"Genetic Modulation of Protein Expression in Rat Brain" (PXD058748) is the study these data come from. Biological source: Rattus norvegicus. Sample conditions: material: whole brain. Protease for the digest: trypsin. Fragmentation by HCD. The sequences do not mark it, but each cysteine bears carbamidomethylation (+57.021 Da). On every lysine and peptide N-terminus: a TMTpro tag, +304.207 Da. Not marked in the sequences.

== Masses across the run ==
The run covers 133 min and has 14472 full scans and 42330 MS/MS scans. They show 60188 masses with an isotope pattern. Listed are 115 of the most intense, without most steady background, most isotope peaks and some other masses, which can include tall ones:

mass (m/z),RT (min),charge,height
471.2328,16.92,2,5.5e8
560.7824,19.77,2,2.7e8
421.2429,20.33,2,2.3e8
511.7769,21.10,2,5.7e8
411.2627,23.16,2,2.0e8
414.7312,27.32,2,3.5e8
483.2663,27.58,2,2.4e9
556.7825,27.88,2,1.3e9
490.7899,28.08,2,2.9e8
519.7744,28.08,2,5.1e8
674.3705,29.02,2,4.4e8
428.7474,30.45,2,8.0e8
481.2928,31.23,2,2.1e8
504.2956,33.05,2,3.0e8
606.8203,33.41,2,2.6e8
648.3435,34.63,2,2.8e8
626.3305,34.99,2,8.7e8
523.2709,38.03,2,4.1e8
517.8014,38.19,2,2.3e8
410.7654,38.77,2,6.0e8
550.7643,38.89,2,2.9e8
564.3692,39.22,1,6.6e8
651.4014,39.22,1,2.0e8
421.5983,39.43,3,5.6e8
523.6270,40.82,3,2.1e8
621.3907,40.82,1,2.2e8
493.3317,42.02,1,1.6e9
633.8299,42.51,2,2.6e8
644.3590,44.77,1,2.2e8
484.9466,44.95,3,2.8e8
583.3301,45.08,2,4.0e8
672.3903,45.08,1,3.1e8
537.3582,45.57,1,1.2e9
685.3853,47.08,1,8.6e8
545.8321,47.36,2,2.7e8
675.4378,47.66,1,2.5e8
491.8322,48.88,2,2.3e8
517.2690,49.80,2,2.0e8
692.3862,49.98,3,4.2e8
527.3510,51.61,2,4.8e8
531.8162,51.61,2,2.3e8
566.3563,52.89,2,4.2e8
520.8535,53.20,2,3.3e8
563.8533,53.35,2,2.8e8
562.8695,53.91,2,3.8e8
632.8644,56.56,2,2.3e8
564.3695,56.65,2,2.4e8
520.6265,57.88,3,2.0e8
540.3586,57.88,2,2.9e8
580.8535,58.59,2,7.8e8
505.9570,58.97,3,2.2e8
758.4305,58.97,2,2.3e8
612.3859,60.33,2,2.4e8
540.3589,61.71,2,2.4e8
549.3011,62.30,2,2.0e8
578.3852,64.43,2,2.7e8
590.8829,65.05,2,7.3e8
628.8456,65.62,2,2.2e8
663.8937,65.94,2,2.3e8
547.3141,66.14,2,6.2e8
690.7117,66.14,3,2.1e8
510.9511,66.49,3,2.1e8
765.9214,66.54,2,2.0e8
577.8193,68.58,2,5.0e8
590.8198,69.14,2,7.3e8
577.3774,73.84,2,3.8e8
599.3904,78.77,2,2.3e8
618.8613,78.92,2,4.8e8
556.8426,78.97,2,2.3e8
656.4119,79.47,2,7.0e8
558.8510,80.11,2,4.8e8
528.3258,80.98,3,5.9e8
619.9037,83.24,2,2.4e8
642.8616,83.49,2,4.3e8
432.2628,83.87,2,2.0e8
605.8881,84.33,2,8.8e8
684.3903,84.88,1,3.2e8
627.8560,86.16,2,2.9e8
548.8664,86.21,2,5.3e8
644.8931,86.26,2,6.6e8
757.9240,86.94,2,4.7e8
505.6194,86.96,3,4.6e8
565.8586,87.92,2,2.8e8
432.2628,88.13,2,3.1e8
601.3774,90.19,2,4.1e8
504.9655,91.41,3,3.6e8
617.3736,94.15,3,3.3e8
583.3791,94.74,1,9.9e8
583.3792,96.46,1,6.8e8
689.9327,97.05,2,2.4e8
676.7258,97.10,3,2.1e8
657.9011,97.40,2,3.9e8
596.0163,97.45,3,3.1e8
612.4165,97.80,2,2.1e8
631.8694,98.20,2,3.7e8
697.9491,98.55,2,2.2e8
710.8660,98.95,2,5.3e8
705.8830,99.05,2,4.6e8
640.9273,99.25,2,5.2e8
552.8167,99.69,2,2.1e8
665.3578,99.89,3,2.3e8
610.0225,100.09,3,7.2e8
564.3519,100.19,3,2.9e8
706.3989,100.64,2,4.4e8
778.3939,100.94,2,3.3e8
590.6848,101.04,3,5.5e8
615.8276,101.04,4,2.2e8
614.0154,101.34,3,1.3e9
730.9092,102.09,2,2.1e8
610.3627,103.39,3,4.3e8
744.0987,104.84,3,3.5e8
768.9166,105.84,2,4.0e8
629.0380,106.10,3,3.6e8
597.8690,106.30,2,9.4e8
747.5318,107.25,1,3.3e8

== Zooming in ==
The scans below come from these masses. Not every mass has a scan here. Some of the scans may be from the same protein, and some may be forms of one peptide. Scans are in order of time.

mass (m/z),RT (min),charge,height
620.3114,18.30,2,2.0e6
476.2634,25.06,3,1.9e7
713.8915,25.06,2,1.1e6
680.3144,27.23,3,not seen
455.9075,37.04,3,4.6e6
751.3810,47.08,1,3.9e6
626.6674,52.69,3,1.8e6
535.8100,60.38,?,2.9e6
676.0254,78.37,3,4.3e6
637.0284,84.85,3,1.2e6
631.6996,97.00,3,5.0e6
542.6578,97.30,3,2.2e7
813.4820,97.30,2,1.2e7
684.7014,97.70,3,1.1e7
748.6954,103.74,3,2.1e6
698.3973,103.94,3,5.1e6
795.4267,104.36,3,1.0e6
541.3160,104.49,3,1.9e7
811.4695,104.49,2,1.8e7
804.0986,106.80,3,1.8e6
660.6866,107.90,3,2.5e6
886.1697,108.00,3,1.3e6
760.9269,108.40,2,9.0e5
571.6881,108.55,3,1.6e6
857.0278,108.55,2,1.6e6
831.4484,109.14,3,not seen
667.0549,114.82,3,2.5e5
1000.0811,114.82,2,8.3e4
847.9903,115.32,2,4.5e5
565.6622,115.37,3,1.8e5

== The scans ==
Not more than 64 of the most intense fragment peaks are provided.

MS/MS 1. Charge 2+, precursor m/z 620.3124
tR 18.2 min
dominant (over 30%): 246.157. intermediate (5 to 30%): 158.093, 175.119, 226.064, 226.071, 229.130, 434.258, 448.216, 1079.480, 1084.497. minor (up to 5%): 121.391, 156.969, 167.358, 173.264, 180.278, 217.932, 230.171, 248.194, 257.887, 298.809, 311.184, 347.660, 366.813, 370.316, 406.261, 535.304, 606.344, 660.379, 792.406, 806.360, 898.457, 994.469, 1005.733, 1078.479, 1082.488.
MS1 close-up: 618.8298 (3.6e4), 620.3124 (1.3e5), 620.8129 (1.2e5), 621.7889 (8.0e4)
Peak identities:
y1 +R	175.12
y2 +A	246.16
y4 +SD	448.22
y8	806.36
b1 +E	434.26
b2 +T	535.30
b3 +A	606.34
b5 +AD	792.41
b7 +SD	994.47
y1-NH3	158.09
y2-NH3	229.13
a1	406.26
Candidates, best first:
  ETAADSDAR: 0.80
  another sequence or form: 0.20

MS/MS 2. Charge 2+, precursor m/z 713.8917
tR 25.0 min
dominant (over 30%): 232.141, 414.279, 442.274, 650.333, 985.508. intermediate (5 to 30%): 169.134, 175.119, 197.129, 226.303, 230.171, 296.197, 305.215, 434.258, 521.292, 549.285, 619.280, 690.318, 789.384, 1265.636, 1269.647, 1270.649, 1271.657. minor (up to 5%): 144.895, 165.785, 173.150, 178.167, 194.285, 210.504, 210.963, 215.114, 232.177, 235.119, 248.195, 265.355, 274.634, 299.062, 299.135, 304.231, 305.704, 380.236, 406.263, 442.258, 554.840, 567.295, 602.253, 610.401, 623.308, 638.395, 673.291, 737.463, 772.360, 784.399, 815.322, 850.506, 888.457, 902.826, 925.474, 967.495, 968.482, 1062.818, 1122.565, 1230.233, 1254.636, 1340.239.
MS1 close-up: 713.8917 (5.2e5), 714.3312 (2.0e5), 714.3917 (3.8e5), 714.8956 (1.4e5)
Peak identities:
y1 +R	175.12
y2 +G	232.14
y7	619.28
y8 +A	690.32
y9 +V	789.38
y10 +V	888.46
y11 +P	985.51
b1 +H	442.27
b3 +PV	638.40
b4 +V	737.46
y2-NH3	215.11
y7-NH3	602.25
y8-NH3	673.29
y9-NH3	772.36
y11-H2O	967.50
y11-NH3	968.48
a1	414.28
a3	610.40
internal PV-CO	169.13
internal PV	197.13
internal PVV	296.20
whole tag	305.22
Candidates, best first:
  HPVVAGGSGEGR: 0.99

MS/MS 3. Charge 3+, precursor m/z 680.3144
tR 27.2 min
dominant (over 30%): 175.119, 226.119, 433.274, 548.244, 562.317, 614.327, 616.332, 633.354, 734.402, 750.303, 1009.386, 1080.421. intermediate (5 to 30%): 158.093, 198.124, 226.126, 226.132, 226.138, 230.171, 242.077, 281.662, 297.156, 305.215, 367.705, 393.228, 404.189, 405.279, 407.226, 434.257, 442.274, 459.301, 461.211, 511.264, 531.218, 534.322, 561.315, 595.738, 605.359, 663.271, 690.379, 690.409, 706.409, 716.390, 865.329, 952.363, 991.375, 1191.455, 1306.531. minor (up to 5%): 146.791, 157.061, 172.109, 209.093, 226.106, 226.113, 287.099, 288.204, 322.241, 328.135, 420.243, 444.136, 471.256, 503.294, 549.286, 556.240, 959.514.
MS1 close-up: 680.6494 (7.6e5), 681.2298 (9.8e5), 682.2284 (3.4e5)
Peak identities:
y1 +R	175.12
y4 +GGD	404.19
y5 +G	461.21
y6 +S	548.24
y7 +D	663.27
y8 +S	750.30
y9 +D	865.33
y10 +S	952.36
y11 +G	1009.39
y12 +A	1080.42
b1 +Q	433.27
b2 +E	562.32
b3 +A	633.35
b4 +T	734.40
b6 +PQ	959.51
y1-NH3	158.09
y6-NH3	531.22
y11-H2O	991.38
y13-NH3	1191.46
y13-H2O²⁺	595.74
b3-NH3	616.33
b4-H2O	716.39
a1	405.28
a2	534.32
a3	605.36
a4	706.41
internal PQ-CO	198.12
internal PQ	226.12
internal GGGD	287.10
internal PQA	297.16
internal PQAGSD	556.24
whole tag	305.22
Candidates, best first:
  QEATPQAGSDSDSGGGDR: 0.99

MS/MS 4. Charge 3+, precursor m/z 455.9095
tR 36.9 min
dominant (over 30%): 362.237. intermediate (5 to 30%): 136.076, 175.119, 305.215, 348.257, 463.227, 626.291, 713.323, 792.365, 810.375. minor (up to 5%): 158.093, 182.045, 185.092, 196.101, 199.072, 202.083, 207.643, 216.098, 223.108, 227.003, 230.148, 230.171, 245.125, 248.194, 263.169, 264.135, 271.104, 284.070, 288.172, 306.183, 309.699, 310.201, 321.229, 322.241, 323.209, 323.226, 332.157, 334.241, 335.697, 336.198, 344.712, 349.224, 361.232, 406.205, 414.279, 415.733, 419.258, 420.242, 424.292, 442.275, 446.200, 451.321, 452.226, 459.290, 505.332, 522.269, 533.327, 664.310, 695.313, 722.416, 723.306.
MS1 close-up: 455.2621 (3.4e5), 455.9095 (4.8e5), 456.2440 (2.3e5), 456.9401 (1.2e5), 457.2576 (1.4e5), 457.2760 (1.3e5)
Peak identities:
y1 +R	175.12
y4 +GSS	406.21
y5 +G	463.23
y6 +Y	626.29
y7 +S	713.32
y8 +P	810.38
b1 +G	362.24
b2 +P	459.29
y1-NH3	158.09
y2-NH3	245.13
y3-NH3	332.16
y5-NH3	446.20
y7-H2O	695.31
y8-H2O	792.37
b5-H2O	722.42
a1	334.24
internal PS	185.09
internal GGS	202.08
imm Y	136.08
whole tag	305.22
Candidates, best first:
  GPPPSYGGSSR: 0.99

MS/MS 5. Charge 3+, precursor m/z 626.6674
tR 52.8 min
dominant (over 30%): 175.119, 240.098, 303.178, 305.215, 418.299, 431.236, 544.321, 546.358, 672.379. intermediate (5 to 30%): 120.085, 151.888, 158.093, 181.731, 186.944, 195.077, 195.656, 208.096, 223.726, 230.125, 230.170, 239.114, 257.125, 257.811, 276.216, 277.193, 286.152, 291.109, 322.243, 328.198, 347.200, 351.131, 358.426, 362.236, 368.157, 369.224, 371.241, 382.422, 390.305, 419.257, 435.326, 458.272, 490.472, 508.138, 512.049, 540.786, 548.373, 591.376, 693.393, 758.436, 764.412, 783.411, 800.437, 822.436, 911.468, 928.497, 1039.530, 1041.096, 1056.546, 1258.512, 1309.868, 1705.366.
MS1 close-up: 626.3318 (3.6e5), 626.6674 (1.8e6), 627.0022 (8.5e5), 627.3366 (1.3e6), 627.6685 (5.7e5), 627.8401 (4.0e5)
Peak identities:
y1 +R	175.12
y2 +Q	303.18
y3 +Q	431.24
y4 +L	544.32
y5 +Q	672.38
y6 +Q	800.44
y7 +Q	928.50
y8 +Q	1056.55
b1 +L	418.30
b2 +Q	546.36
b3 +M(ox)	693.39
b4 +E	822.44
y1-NH3	158.09
y2-NH3	286.15
y6-NH3	783.41
y7-NH3	911.47
y8-NH3	1039.53
b4-CH4SO	758.44
a1	390.31
internal QQ	257.13
whole tag	305.22
Candidates, best first:
  LQM(ox)EQQQQLQQR: 0.99

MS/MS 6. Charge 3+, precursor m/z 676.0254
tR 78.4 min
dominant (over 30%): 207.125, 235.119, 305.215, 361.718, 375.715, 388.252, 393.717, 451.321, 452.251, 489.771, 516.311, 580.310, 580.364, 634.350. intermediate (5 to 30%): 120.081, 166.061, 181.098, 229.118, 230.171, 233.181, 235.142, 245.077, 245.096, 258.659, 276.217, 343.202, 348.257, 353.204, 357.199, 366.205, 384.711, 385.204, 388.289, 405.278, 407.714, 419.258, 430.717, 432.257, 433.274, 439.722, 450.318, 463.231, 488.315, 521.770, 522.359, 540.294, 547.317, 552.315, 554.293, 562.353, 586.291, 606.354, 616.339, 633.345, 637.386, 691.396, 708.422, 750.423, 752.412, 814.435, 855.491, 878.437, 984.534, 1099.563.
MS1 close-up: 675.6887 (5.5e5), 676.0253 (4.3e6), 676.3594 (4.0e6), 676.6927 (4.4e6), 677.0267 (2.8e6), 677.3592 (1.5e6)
Peak identities:
y1 +K	451.32
y2 +E	580.36
y3 +Q	708.42
y4 +F	855.49
y5 +E	984.53
y6 +D	1099.56
b1 +M(ox)	452.25
b2 +Q	580.31
b4²⁺ +PH	407.71
b6²⁺ +LD	521.77
b7²⁺ +E	586.29
y2-H2O	562.35
y3-NH3	691.40
b2-CH4SO	516.31
b4-CH4SO	750.42
a2	552.32
internal PHLD	463.23
imm F	120.08
whole tag	305.22
Candidates, best first:
  M(ox)QPHLDEFQEK: 0.99
Probably co-isolated: QGGSPM(ox)IEGVDDAK/3 at m/z 676.69, with y2 522.36, b3 547.32, b4 634.35, y3 637.39, y4 752.41, b6 878.44

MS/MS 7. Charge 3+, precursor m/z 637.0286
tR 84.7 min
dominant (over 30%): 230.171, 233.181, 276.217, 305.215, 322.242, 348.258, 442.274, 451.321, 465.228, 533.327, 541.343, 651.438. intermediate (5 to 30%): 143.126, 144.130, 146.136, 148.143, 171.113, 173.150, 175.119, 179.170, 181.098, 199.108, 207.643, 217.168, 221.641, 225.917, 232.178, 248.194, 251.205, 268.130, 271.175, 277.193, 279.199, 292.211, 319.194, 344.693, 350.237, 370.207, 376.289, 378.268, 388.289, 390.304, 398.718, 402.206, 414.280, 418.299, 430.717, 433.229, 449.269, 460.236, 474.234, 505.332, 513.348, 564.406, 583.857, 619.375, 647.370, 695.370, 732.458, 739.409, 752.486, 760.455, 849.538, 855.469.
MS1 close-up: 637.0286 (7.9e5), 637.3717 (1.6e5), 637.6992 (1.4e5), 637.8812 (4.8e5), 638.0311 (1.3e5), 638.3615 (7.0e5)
Peak identities:
y1 +K	451.32
y2 +L	564.41
y3 +S	651.44
y4 +T	752.49
y5 +P	849.54
b1 +H	442.27
b1²⁺	221.64
b2 +V	541.34
b2²⁺	271.18
b3²⁺ +M(ox)	344.69
b4²⁺ +D	402.21
b5²⁺ +G	430.72
b6²⁺ +S	474.23
b4-CH4SO	739.41
b6-H2O²⁺	465.23
a1	414.28
a2	513.35
whole tag	305.22
Candidates, best first:
  HVM(ox)DGSLPTSLK: 0.99

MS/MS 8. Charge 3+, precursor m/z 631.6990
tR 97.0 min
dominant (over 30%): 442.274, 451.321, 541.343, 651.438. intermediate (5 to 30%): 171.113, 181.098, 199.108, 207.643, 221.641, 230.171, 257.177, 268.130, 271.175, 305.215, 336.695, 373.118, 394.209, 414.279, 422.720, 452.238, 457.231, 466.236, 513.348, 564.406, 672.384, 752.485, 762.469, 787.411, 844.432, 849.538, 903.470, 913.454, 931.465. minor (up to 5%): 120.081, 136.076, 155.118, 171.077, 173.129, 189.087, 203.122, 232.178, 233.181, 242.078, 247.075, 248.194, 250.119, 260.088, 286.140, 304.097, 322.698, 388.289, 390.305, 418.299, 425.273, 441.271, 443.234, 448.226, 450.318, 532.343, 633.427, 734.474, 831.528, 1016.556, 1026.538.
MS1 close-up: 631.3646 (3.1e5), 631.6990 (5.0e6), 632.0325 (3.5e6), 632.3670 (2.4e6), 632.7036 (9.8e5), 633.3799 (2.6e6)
Compared with scan 7, the neutral mass is about 15.99 Da lighter. Shared peaks include scan 7's b1²⁺, b2, b2²⁺, y1, y2, y3, y4 and y5. Shifted by that mass, divided by the ion's charge: that scan's b3²⁺ to 336.70, b4²⁺ to 394.21, b5²⁺ to 422.72, b6²⁺ to 466.24.
Peak identities:
y1 +K	451.32
y2 +L	564.41
y3 +S	651.44
y4 +T	752.49
y5 +P	849.54
y5²⁺	425.27
b1 +H	442.27
b1²⁺	221.64
b2 +V	541.34
b2²⁺	271.18
b3 +M	672.38
b3²⁺	336.70
b4 +D	787.41
b4²⁺	394.21
b5 +G	844.43
b5²⁺	422.72
b6 +S	931.47
b6²⁺	466.24
y3-H2O	633.43
y4-H2O	734.47
y5-H2O	831.53
b6-H2O	913.45
b6-H2O²⁺	457.23
b7-H2O	1026.54
a1	414.28
a2	513.35
a6	903.47
internal TS-H2O	171.08
internal PT-CO	171.11
internal PT-H2O	181.10
internal TS	189.09
internal PT	199.11
internal DGS-H2O	242.08
internal MD	247.08
internal DGS	260.09
internal PTS-H2O	268.13
internal PTS	286.14
internal MDG	304.10
whole tag	305.22
Candidates, best first:
  HVMDGSLPTSLK: 0.99

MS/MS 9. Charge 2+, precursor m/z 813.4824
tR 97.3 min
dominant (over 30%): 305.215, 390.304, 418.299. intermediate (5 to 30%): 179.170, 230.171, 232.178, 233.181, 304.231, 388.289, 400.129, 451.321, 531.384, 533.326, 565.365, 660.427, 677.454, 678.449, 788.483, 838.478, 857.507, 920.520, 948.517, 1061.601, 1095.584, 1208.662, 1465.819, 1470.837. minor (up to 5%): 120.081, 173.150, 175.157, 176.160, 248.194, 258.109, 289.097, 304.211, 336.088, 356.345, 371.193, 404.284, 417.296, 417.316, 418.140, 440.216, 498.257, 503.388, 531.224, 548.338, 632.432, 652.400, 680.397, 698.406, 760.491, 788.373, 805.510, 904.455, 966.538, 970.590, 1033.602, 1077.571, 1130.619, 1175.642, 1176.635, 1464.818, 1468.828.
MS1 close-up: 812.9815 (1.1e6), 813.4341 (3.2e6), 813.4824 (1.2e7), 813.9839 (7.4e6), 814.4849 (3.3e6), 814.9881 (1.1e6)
Peak identities:
y1 +K	451.32
y2 +N	565.37
y3 +L	678.45
y4 +C	838.48
y5 +Q	966.54
y6 +E	1095.58
y7 +I	1208.66
b1 +I	418.30
b2 +I	531.38
b3 +E	660.43
b4 +Q	788.48
b5 +C	948.52
b6 +L	1061.60
b7 +N	1175.64
y2-NH3	548.34
y6-H2O	1077.57
a1	390.30
a2	503.39
a3	632.43
a4	760.49
a5	920.52
a6	1033.60
internal EQ	258.11
internal QC	289.10
internal IEQ	371.19
internal EQC-H2O	400.13
internal EQC	418.14
internal IEQC	531.22
whole tag	305.22
b7 13C	1176.64
Candidates, best first:
  IIEQCLNK: 0.99

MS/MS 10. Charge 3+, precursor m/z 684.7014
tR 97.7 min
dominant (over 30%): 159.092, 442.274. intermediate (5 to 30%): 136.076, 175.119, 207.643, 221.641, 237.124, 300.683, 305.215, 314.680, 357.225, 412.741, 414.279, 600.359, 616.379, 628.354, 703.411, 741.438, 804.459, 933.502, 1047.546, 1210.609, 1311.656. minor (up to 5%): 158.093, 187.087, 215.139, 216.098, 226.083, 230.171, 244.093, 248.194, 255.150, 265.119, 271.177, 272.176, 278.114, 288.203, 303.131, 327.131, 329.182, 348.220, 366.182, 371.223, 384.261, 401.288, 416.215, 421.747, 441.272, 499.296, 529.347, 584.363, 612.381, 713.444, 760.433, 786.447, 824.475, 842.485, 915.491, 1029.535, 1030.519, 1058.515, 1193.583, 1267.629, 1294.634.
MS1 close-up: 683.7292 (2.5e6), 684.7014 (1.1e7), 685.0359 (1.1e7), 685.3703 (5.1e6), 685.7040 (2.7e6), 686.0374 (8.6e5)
Peak identities:
y1 +R	175.12
y2 +L	288.20
y3 +L	401.29
y4 +Q	529.35
y5 +S	616.38
y6 +S	703.41
y7 +T	804.46
y8 +E	933.50
y9 +N	1047.55
y10 +Y	1210.61
y11 +T	1311.66
b1 +H	442.27
b1²⁺	221.64
b2 +W	628.35
b2²⁺	314.68
b3 +I	741.44
b3²⁺	371.22
b4 +T	842.49
b4²⁺	421.75
y1-NH3	158.09
y2-NH3	271.18
y3-NH3	384.26
y7-H2O	786.45
y8-H2O	915.49
y9-H2O	1029.54
y9-NH3	1030.52
y10-NH3	1193.58
y11-NH3	1294.63
b4-H2O	824.48
b4-H2O²⁺	412.74
a1	414.28
a2	600.36
a3	713.44
internal IT	215.14
internal SQ	216.10
internal NE-H2O	226.08
internal TY-CO	237.12
internal NE	244.09
internal TY	265.12
internal YN	278.11
internal SSQ	303.13
internal SQL	329.18
internal SSQL	416.22
imm Y	136.08
imm W	159.09
whole tag	305.22
Candidates, best first:
  HWITYNETSSQLLR: 0.99

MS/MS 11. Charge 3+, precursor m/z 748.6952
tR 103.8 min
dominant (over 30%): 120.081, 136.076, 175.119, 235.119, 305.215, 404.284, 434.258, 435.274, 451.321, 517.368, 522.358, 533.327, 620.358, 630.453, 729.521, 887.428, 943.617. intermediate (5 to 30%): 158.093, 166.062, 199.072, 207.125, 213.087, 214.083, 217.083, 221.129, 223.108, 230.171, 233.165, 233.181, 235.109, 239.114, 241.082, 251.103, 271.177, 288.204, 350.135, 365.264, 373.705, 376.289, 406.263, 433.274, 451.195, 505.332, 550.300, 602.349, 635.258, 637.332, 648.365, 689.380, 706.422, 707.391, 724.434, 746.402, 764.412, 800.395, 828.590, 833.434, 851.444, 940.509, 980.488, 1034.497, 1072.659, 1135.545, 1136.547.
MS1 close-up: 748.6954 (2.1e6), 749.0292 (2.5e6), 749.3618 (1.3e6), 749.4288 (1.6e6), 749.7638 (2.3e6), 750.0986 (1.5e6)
Peak identities:
y1 +R	175.12
y2 +L	288.20
y3 +F	435.27
y4 +D	550.30
y5 +S	637.33
y6 +Y	800.40
y7 +S	887.43
y8 +F	1034.50
y9 +T	1135.55
b1 +E	434.26
b2 +V	533.33
b3 +S	620.36
b4 +S	707.39
b5 +G	764.41
b6 +S	851.44
b7 +E	980.49
y1-NH3	158.09
y2-NH3	271.18
b3-H2O	602.35
b4-H2O	689.38
b5-H2O	746.40
b6-H2O	833.43
a1	406.26
a2	505.33
internal SE-H2O	199.07
internal SE	217.08
internal SY-CO	223.11
internal FS	235.11
internal SY	251.10
internal SDF	350.14
imm F	120.08
imm Y	136.08
whole tag	305.22
Candidates, best first:
  EVSSGSEETFSYSDFLR: 0.99

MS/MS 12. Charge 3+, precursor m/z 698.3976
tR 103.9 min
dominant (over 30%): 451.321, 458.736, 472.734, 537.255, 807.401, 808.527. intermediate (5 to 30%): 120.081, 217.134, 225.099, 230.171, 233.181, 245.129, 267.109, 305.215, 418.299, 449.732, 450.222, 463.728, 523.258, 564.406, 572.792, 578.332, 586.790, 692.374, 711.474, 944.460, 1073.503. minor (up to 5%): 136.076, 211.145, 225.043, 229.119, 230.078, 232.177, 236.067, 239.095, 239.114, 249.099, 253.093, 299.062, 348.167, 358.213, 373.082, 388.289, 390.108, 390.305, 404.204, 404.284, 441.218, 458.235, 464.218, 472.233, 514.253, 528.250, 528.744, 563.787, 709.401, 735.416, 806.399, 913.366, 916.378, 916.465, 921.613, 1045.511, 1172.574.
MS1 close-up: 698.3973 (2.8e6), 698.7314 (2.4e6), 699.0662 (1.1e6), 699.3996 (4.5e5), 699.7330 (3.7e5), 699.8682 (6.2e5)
Peak identities:
y1 +K	451.32
y2 +I	564.41
y3 +F	711.47
y4 +P	808.53
y5 +L	921.61
b1 +L	418.30
b2 +C	578.33
b3 +N	692.37
b4 +D	807.40
b5 +H	944.46
b5²⁺	472.73
b6 +E	1073.50
b6²⁺	537.26
b7 +V	1172.57
b7²⁺	586.79
b5-H2O²⁺	463.73
b5-NH3²⁺	464.22
b6-H2O²⁺	528.25
b6-NH3²⁺	528.74
a1	390.31
a5	916.47
a6	1045.51
internal LP	211.15
internal PF-CO	217.13
internal DH-CO	225.10
internal EV	229.12
internal ND	230.08
internal HE-CO	239.11
internal PF	245.13
internal HE-H2O	249.10
internal DH	253.09
internal HE	267.11
internal LPF	358.21
internal CND	390.11
imm F	120.08
whole tag	305.22
Candidates, best first:
  LCNDHEVLPFIK: 0.99

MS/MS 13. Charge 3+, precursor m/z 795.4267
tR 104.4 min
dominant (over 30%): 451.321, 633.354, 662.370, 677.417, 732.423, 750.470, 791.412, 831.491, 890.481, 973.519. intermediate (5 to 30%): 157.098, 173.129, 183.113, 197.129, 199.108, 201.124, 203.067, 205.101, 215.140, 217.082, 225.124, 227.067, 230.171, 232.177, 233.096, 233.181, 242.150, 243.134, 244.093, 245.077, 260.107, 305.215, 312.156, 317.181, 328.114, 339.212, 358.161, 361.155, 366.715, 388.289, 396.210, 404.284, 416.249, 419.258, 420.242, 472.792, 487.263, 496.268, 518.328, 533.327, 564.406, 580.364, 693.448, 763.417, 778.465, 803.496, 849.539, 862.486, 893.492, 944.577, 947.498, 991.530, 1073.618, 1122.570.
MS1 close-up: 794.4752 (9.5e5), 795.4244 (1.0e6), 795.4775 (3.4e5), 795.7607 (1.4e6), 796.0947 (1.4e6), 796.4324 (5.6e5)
Peak identities:
y1 +K	451.32
y2 +E	580.36
y3 +P	677.42
y3²⁺	339.21
y4 +T	778.47
y5 +D	893.49
b1 +D	420.24
b2 +L	533.33
b3 +E	662.37
b4 +E	791.41
b5 +V	890.48
b6 +T	991.53
b7 +M	1122.57
b6-H2O	973.52
a4	763.42
a5	862.49
internal VT-CO	173.13
internal VT-H2O	183.11
internal TP	199.11
internal VT	201.12
internal TM-CO	205.10
internal LE-CO	215.14
internal DT	217.08
internal LE-H2O	225.12
internal TM	233.10
internal QL	242.15
internal LE	243.13
internal QD	244.09
internal MQ	260.11
internal EEV	358.16
internal TMQ	361.16
whole tag	305.22
Candidates, best first:
  DLEEVTMQLQDTPEK: 0.99

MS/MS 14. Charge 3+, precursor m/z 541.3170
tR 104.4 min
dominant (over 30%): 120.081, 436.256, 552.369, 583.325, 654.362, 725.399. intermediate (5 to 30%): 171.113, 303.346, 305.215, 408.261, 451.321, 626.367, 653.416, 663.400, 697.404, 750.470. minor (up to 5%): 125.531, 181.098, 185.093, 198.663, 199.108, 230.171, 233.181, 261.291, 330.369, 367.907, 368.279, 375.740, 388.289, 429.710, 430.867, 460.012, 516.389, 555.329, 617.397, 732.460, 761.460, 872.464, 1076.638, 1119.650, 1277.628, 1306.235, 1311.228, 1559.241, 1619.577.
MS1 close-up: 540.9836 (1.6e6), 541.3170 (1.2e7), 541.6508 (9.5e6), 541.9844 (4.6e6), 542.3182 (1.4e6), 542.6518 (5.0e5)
Peak identities:
y1 +K	451.32
y2 +T	552.37
y3 +T	653.42
y4 +P	750.47
y4²⁺	375.74
b1 +M	436.26
b2 +F	583.33
b3 +A	654.36
b4 +A	725.40
b5 +F	872.46
y4-H2O	732.46
a1	408.26
a2	555.33
a3	626.37
a4	697.40
internal PT-CO	171.11
internal PT-H2O	181.10
internal PT	199.11
imm F	120.08
whole tag	305.22
Candidates, best first:
  MFAAFPTTK: 0.99

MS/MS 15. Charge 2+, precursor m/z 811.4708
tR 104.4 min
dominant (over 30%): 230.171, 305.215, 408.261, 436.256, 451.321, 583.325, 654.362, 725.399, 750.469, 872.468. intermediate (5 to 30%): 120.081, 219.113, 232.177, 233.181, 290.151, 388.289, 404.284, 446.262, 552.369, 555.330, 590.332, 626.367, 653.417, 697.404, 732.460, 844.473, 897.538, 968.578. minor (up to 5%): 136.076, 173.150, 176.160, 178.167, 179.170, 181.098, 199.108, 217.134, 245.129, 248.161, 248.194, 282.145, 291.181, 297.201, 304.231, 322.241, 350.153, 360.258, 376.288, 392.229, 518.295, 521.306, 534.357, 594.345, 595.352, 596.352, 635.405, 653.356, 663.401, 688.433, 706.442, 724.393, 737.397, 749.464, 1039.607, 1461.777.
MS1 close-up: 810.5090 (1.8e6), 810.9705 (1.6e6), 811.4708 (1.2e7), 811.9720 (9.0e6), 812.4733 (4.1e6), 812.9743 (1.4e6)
The same neutral mass as scan 14, at another charge and at about the same time. Shared peaks include scan 14's b2, b3, b4, b5, y1, y2, y3 and y4.
Peak identities:
y1 +K	451.32
y2 +T	552.37
y3 +T	653.42
y4 +P	750.47
y5 +F	897.54
y6 +A	968.58
y7 +A	1039.61
b1 +M	436.26
b2 +F	583.33
b3 +A	654.36
b4 +A	725.40
b5 +F	872.47
y2-H2O	534.36
y3-H2O	635.41
y4-H2O	732.46
a1	408.26
a2	555.33
a3	626.37
a4	697.40
a5	844.47
internal PT-H2O	181.10
internal PT	199.11
internal FP-CO	217.13
internal FA	219.11
internal FP	245.13
internal FAA	290.15
imm F	120.08
whole tag	305.22
Candidates, best first:
  MFAAFPTTK: 0.99

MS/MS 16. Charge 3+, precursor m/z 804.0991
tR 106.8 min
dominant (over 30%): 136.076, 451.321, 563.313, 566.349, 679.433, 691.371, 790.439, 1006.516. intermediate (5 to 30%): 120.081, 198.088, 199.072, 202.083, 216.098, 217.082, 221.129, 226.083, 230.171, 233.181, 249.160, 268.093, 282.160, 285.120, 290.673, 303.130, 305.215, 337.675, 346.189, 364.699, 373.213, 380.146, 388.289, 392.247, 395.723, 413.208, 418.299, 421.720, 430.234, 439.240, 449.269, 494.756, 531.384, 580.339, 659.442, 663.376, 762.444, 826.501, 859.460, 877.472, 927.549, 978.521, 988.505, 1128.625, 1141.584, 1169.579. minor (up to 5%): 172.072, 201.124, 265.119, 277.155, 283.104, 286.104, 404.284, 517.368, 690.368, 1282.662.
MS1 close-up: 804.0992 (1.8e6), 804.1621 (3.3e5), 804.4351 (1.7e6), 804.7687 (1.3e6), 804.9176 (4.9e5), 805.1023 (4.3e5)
Peak identities:
y1 +K	451.32
y2 +D	566.35
y3 +L	679.43
y4 +F	826.50
y5 +T	927.55
y7 +SN	1128.63
b1 +S	392.25
b2 +G	449.27
b3 +N	563.31
b4 +Q	691.37
b5 +V	790.44
b6 +S	877.47
b7 +E	1006.52
b8 +Y	1169.58
b9 +I	1282.66
b6-H2O	859.46
b7-H2O	988.51
a4	663.38
a5	762.44
a7	978.52
a8	1141.58
internal GN	172.07
internal NT-H2O	198.09
internal SE-H2O	199.07
internal IS	201.12
internal SN	202.08
internal NT	216.10
internal SE	217.08
internal YI-CO	249.16
internal YI	277.16
internal SNT-H2O	285.12
internal SNT	303.13
internal SEY	380.15
imm F	120.08
imm Y	136.08
whole tag	305.22
Candidates, best first:
  SGNQVSEYISNTFLDK: 0.99

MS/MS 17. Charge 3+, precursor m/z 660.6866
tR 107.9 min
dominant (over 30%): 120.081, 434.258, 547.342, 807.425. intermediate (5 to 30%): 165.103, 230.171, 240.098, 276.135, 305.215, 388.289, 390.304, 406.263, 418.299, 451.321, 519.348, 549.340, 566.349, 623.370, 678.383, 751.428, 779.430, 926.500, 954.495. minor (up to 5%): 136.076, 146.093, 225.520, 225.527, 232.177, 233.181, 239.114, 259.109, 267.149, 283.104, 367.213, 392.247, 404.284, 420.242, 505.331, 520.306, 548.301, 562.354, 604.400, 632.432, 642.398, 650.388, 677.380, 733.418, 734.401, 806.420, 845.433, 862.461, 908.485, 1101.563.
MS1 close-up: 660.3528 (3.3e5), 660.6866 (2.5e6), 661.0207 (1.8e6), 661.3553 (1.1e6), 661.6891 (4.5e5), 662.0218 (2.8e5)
Peak identities:
y1 +K	451.32
y2 +D	566.35
y3 +G	623.37
y4 +Q	751.43
b1 +I	418.30
b2 +M	549.34
b3 +E	678.38
b4 +E	807.43
b5 +F	954.50
b6 +F	1101.56
y4-H2O	733.42
y4-NH3	734.40
y4-H2O²⁺	367.21
y5-NH3	862.46
a1	390.30
a3	650.39
a4	779.43
a5	926.50
internal FQ	276.14
imm F	120.08
whole tag	305.22
Candidates, best first:
  IMEEFFQQGDK: 0.99

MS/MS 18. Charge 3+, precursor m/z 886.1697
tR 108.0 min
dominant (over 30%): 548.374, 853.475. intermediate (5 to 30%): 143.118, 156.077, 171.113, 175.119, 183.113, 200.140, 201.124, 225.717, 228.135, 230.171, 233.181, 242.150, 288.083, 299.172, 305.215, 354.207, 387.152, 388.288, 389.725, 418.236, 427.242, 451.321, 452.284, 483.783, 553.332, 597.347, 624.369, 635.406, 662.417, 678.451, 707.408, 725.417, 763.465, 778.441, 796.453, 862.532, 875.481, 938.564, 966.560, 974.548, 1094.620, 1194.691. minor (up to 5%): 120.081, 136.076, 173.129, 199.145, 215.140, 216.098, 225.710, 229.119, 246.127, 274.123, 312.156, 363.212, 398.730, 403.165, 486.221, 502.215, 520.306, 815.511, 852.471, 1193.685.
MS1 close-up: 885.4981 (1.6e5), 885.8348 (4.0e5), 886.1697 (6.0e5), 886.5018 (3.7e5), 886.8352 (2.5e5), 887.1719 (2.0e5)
Peak identities:
y1 +K	451.32
y2 +P	548.37
y3 +N	662.42
y4 +T	763.47
y5 +V	862.53
b1 +F	452.28
b2 +T	553.33
b3 +A	624.37
b4 +T	725.42
b5 +A	796.45
b6 +G	853.48
b7 +I	966.56
b8 +Q	1094.62
b9 +V	1193.69
b4-H2O	707.41
b5-H2O	778.44
a7	938.56
internal GI-CO	143.12
internal GI	171.11
internal TV-CO	173.13
internal TV-H2O	183.11
internal VV	199.15
internal QV-CO	200.14
internal TV	201.12
internal LT	215.14
internal TN	216.10
internal QV	228.14
internal DL	229.12
internal IQ	242.15
internal GDD	288.08
internal GIQ	299.17
internal VGDD	387.15
imm F	120.08
whole tag	305.22
b9 13C	1194.69
Candidates, best first:
  FTATAGIQVVGDDLTVTNPK via the M+1 peak: 0.90

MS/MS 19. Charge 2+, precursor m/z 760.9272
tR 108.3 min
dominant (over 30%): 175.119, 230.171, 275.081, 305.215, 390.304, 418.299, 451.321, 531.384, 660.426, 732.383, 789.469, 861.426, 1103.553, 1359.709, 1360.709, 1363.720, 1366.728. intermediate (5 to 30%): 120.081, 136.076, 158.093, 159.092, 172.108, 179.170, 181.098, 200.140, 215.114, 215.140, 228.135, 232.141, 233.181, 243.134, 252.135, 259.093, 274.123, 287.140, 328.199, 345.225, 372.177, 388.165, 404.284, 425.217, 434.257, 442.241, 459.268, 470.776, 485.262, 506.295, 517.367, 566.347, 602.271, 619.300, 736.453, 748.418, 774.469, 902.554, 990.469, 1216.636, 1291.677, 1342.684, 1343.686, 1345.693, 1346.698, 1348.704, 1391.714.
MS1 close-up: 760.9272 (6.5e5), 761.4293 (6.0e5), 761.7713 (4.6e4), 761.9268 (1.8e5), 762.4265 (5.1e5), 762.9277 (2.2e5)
Peak identities:
y1 +R	175.12
y2 +G	232.14
y3 +L	345.23
y4 +N	459.27
y5 +C	619.30
y6 +I	732.38
y7 +E	861.43
y8 +E	990.47
y9 +L	1103.55
b1 +L	418.30
b2 +L	531.38
b3 +E	660.43
b4 +E	789.47
b5 +I	902.55
y1-NH3	158.09
y2-NH3	215.11
y3-NH3	328.20
y4-NH3	442.24
y5-NH3	602.27
a1	390.30
internal NL-CO	200.14
internal LE-CO	215.14
internal NL	228.14
internal LE	243.13
internal EE	259.09
internal IC	274.12
internal CN	275.08
internal LEE	372.18
internal ICN	388.17
internal LEEI	485.26
whole tag	305.22
Candidates, best first:
  LLEEICNLGR: 0.99

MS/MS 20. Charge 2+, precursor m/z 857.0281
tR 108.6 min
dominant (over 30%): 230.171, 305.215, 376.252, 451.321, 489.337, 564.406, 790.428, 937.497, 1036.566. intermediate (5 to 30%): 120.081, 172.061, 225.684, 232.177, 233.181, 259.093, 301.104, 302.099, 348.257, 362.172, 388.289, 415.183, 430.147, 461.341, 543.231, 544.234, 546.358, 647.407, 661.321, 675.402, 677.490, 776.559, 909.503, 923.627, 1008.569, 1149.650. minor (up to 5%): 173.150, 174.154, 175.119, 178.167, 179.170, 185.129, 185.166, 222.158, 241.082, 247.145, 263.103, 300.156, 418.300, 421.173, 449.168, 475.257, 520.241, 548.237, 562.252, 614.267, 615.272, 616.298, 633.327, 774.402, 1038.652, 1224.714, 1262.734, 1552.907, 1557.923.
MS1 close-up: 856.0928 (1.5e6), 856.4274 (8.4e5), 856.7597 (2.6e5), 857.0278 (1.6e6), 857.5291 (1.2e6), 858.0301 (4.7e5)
Peak identities:
y1 +K	451.32
y2 +L	564.41
y3 +L	677.49
y4 +V	776.56
y5 +F	923.63
y6 +D	1038.65
y8 +GE	1224.71
b1 +A	376.25
b2 +I	489.34
b3 +G	546.36
b4 +E	675.40
b5 +D	790.43
b6 +F	937.50
b7 +V	1036.57
b8 +L	1149.65
b9 +L	1262.73
a1	348.26
a2	461.34
a4	647.41
a6	909.50
a7	1008.57
internal FV	247.15
internal DF	263.10
internal IGE	300.16
internal GED	302.10
internal DFV	362.17
internal IGED	415.18
internal GEDF	449.17
internal DFVL	475.26
imm F	120.08
whole tag	305.22
Candidates, best first:
  AIGEDFVLLK: 0.99

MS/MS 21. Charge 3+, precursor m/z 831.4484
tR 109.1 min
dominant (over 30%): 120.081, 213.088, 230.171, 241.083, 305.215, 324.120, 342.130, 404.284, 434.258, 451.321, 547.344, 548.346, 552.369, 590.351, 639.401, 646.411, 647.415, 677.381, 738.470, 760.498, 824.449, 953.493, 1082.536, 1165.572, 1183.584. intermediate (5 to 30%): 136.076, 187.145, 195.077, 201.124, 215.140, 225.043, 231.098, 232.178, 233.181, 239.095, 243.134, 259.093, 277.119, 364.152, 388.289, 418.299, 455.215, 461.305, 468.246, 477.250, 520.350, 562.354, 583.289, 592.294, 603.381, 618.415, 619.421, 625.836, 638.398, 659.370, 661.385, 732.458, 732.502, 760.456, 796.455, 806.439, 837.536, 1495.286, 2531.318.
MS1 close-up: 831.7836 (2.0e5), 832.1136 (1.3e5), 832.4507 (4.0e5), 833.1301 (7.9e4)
Peak identities:
y1 +K	451.32
y2 +T	552.37
y3 +S	639.40
y4 +V	738.47
y5 +V	837.54
b1 +V	404.28
b2 +G	461.31
b3 +E	590.35
b4 +S	677.38
b5 +F	824.45
b6 +E	953.49
b7 +E	1082.54
b8 +T	1183.58
b4-H2O	659.37
b5-H2O	806.44
b8-H2O	1165.57
a3	562.35
a5	796.46
internal TL-CO	187.15
internal TV	201.12
internal ET-H2O	213.09
internal TL	215.14
internal ET	231.10
internal EE-H2O	241.08
internal LE	243.13
internal EE	259.09
internal FE	277.12
internal ESF	364.15
imm F	120.08
whole tag	305.22
Candidates, best first:
  VGESFEETLEETVVSTK: 0.99

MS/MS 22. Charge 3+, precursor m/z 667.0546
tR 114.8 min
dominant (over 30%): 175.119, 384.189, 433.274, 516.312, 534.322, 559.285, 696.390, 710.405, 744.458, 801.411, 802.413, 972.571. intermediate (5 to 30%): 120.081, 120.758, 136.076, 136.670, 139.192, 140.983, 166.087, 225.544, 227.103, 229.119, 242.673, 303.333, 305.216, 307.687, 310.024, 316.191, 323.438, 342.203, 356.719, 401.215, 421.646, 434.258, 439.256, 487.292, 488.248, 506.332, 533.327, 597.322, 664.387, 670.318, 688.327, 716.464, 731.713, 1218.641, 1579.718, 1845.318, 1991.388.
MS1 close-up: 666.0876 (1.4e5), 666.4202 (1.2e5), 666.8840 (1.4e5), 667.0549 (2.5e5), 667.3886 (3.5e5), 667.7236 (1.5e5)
Peak identities:
y1 +R	175.12
y3 +PE	401.22
y4 +S	488.25
y5 +A	559.29
y6 +E	688.33
y7 +L	801.41
b1 +Q	433.27
b2 +T	534.32
b4 +PL	744.46
b6 +ID	972.57
y3-NH3	384.19
y6-H2O	670.32
b2-H2O	516.31
a4	716.46
internal PE	227.10
internal ID	229.12
internal LID	342.20
internal PLID	439.26
whole tag	305.22
Candidates, best first:
  QTPLIDLLLEASPER: 0.99

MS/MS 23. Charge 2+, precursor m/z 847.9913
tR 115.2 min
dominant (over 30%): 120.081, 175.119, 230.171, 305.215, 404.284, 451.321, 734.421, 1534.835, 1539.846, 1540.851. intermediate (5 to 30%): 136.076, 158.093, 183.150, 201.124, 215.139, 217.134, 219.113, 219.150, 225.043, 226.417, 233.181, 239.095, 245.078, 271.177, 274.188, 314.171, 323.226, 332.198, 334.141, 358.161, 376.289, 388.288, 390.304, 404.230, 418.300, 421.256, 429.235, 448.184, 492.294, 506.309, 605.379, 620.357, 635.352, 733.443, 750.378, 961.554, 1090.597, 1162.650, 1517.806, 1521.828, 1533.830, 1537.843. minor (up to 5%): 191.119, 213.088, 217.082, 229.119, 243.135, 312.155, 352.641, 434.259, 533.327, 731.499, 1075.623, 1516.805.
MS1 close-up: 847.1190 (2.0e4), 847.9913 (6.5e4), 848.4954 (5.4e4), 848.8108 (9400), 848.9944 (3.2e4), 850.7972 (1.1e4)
Peak identities:
y1 +R	175.12
y2 +V	274.19
y3 +F	421.26
y4 +A	492.29
y5 +L	605.38
y6 +E	734.42
y9 +LLD	1075.62
y10 +S	1162.65
b1 +V	404.28
b2 +E	533.33
b3 +S	620.36
b4 +L	733.44
b6 +LD	961.55
b7 +E	1090.60
y1-NH3	158.09
y3-NH3	404.23
a1	376.29
internal AF-CO	191.12
internal SL	201.12
internal EL-CO	215.14
internal ES	217.08
internal AF	219.11
internal LD	229.12
internal EL	243.14
internal DE	245.08
internal ELA	314.17
internal LAF	332.20
internal LDE	358.16
internal SLLD	429.24
imm F	120.08
whole tag	305.22
Candidates, best first:
  VESLLDELAFVR: 0.99
Probably co-isolated: LLSLVDDEAFIR/2 at m/z 847.99, with y4 506.31, y5 635.35, b4 731.50, y6 750.38

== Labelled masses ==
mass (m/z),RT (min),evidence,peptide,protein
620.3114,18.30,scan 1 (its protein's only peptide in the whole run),ETAADSDAR (uncertain),"Abcc8, if the peptide is right (rests on one peptide)"
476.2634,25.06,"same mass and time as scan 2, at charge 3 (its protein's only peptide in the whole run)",HPVVAGGSGEGR,Larp1 (rests on one peptide)
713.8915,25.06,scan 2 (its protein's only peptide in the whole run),HPVVAGGSGEGR,Larp1 (rests on one peptide)
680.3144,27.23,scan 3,QEATPQAGSDSDSGGGDR,Hnrnpll
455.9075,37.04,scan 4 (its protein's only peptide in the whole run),GPPPSYGGSSR,Rbmxrtl (or a close relative) (rests on one peptide)
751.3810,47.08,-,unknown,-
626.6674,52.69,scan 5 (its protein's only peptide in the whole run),LQM(ox)EQQQQLQQR,Tomm22 (rests on one peptide)
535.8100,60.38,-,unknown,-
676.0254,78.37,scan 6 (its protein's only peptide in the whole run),M(ox)QPHLDEFQEK,Apoa1 (rests on one peptide)
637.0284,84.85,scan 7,HVM(ox)DGSLPTSLK,Huwe1
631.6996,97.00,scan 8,HVMDGSLPTSLK,Huwe1
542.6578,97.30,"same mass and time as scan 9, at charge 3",IIEQCLNK,Ndufs2
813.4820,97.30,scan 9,IIEQCLNK,Ndufs2
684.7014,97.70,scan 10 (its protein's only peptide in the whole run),HWITYNETSSQLLR,Them6 (rests on one peptide)
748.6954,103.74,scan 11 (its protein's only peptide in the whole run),EVSSGSEETFSYSDFLR,Aif1 (rests on one peptide)
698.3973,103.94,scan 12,LCNDHEVLPFIK,Hnrnpll
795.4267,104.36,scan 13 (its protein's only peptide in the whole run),DLEEVTMQLQDTPEK,Gabbr2 (rests on one peptide)
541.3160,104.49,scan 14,MFAAFPTTK,Hba1 (or a close relative)
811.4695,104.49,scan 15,MFAAFPTTK,Hba1 (or a close relative)
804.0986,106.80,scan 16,SGNQVSEYISNTFLDK,Pde4b (or a close relative)
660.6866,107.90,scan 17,IMEEFFQQGDK,Pde4b
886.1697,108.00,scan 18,FTATAGIQVVGDDLTVTNPK via the M+1 peak,Eno1
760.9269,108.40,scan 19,LLEEICNLGR,Huwe1
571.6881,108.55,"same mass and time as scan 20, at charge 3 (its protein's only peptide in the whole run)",AIGEDFVLLK,Mink1 (rests on one peptide)
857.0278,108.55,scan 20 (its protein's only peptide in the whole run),AIGEDFVLLK,Mink1 (rests on one peptide)
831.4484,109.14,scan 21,VGESFEETLEETVVSTK,Ina
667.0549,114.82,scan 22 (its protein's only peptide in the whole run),QTPLIDLLLEASPER,Wdfy3 (rests on one peptide)
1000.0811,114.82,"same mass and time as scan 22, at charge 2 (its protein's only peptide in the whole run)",QTPLIDLLLEASPER,Wdfy3 (rests on one peptide)
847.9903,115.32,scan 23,VESLLDELAFVR,Ina
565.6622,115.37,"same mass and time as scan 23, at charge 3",VESLLDELAFVR,Ina

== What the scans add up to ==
- Scans 3 and 12: 2 peptides of Heterogeneous nuclear ribonucleoprotein L-like (Hnrnpll, A0ABK0M262). These scans cover residues 44-61 and 522-533 of its 591 residues.
- Scans 7, 8 and 19: 2 peptides of E3 ubiquitin-protein ligase HUWE1 (Huwe1, P51593). These scans cover residues 606-617 and 760-769 of its 4454 residues.
- Scans 16 and 17: 2 peptides of 3',5'-cyclic-AMP phosphodiesterase 4B (Pde4b, P14646). These scans cover residues 267-282 and 582-592 of its 736 residues. 1 of the peptides could also come from a close relative.
- Scans 21 and 23: 2 peptides of Alpha-internexin (Ina, P23565). These scans cover residues 217-228 and 471-487 of its 505 residues.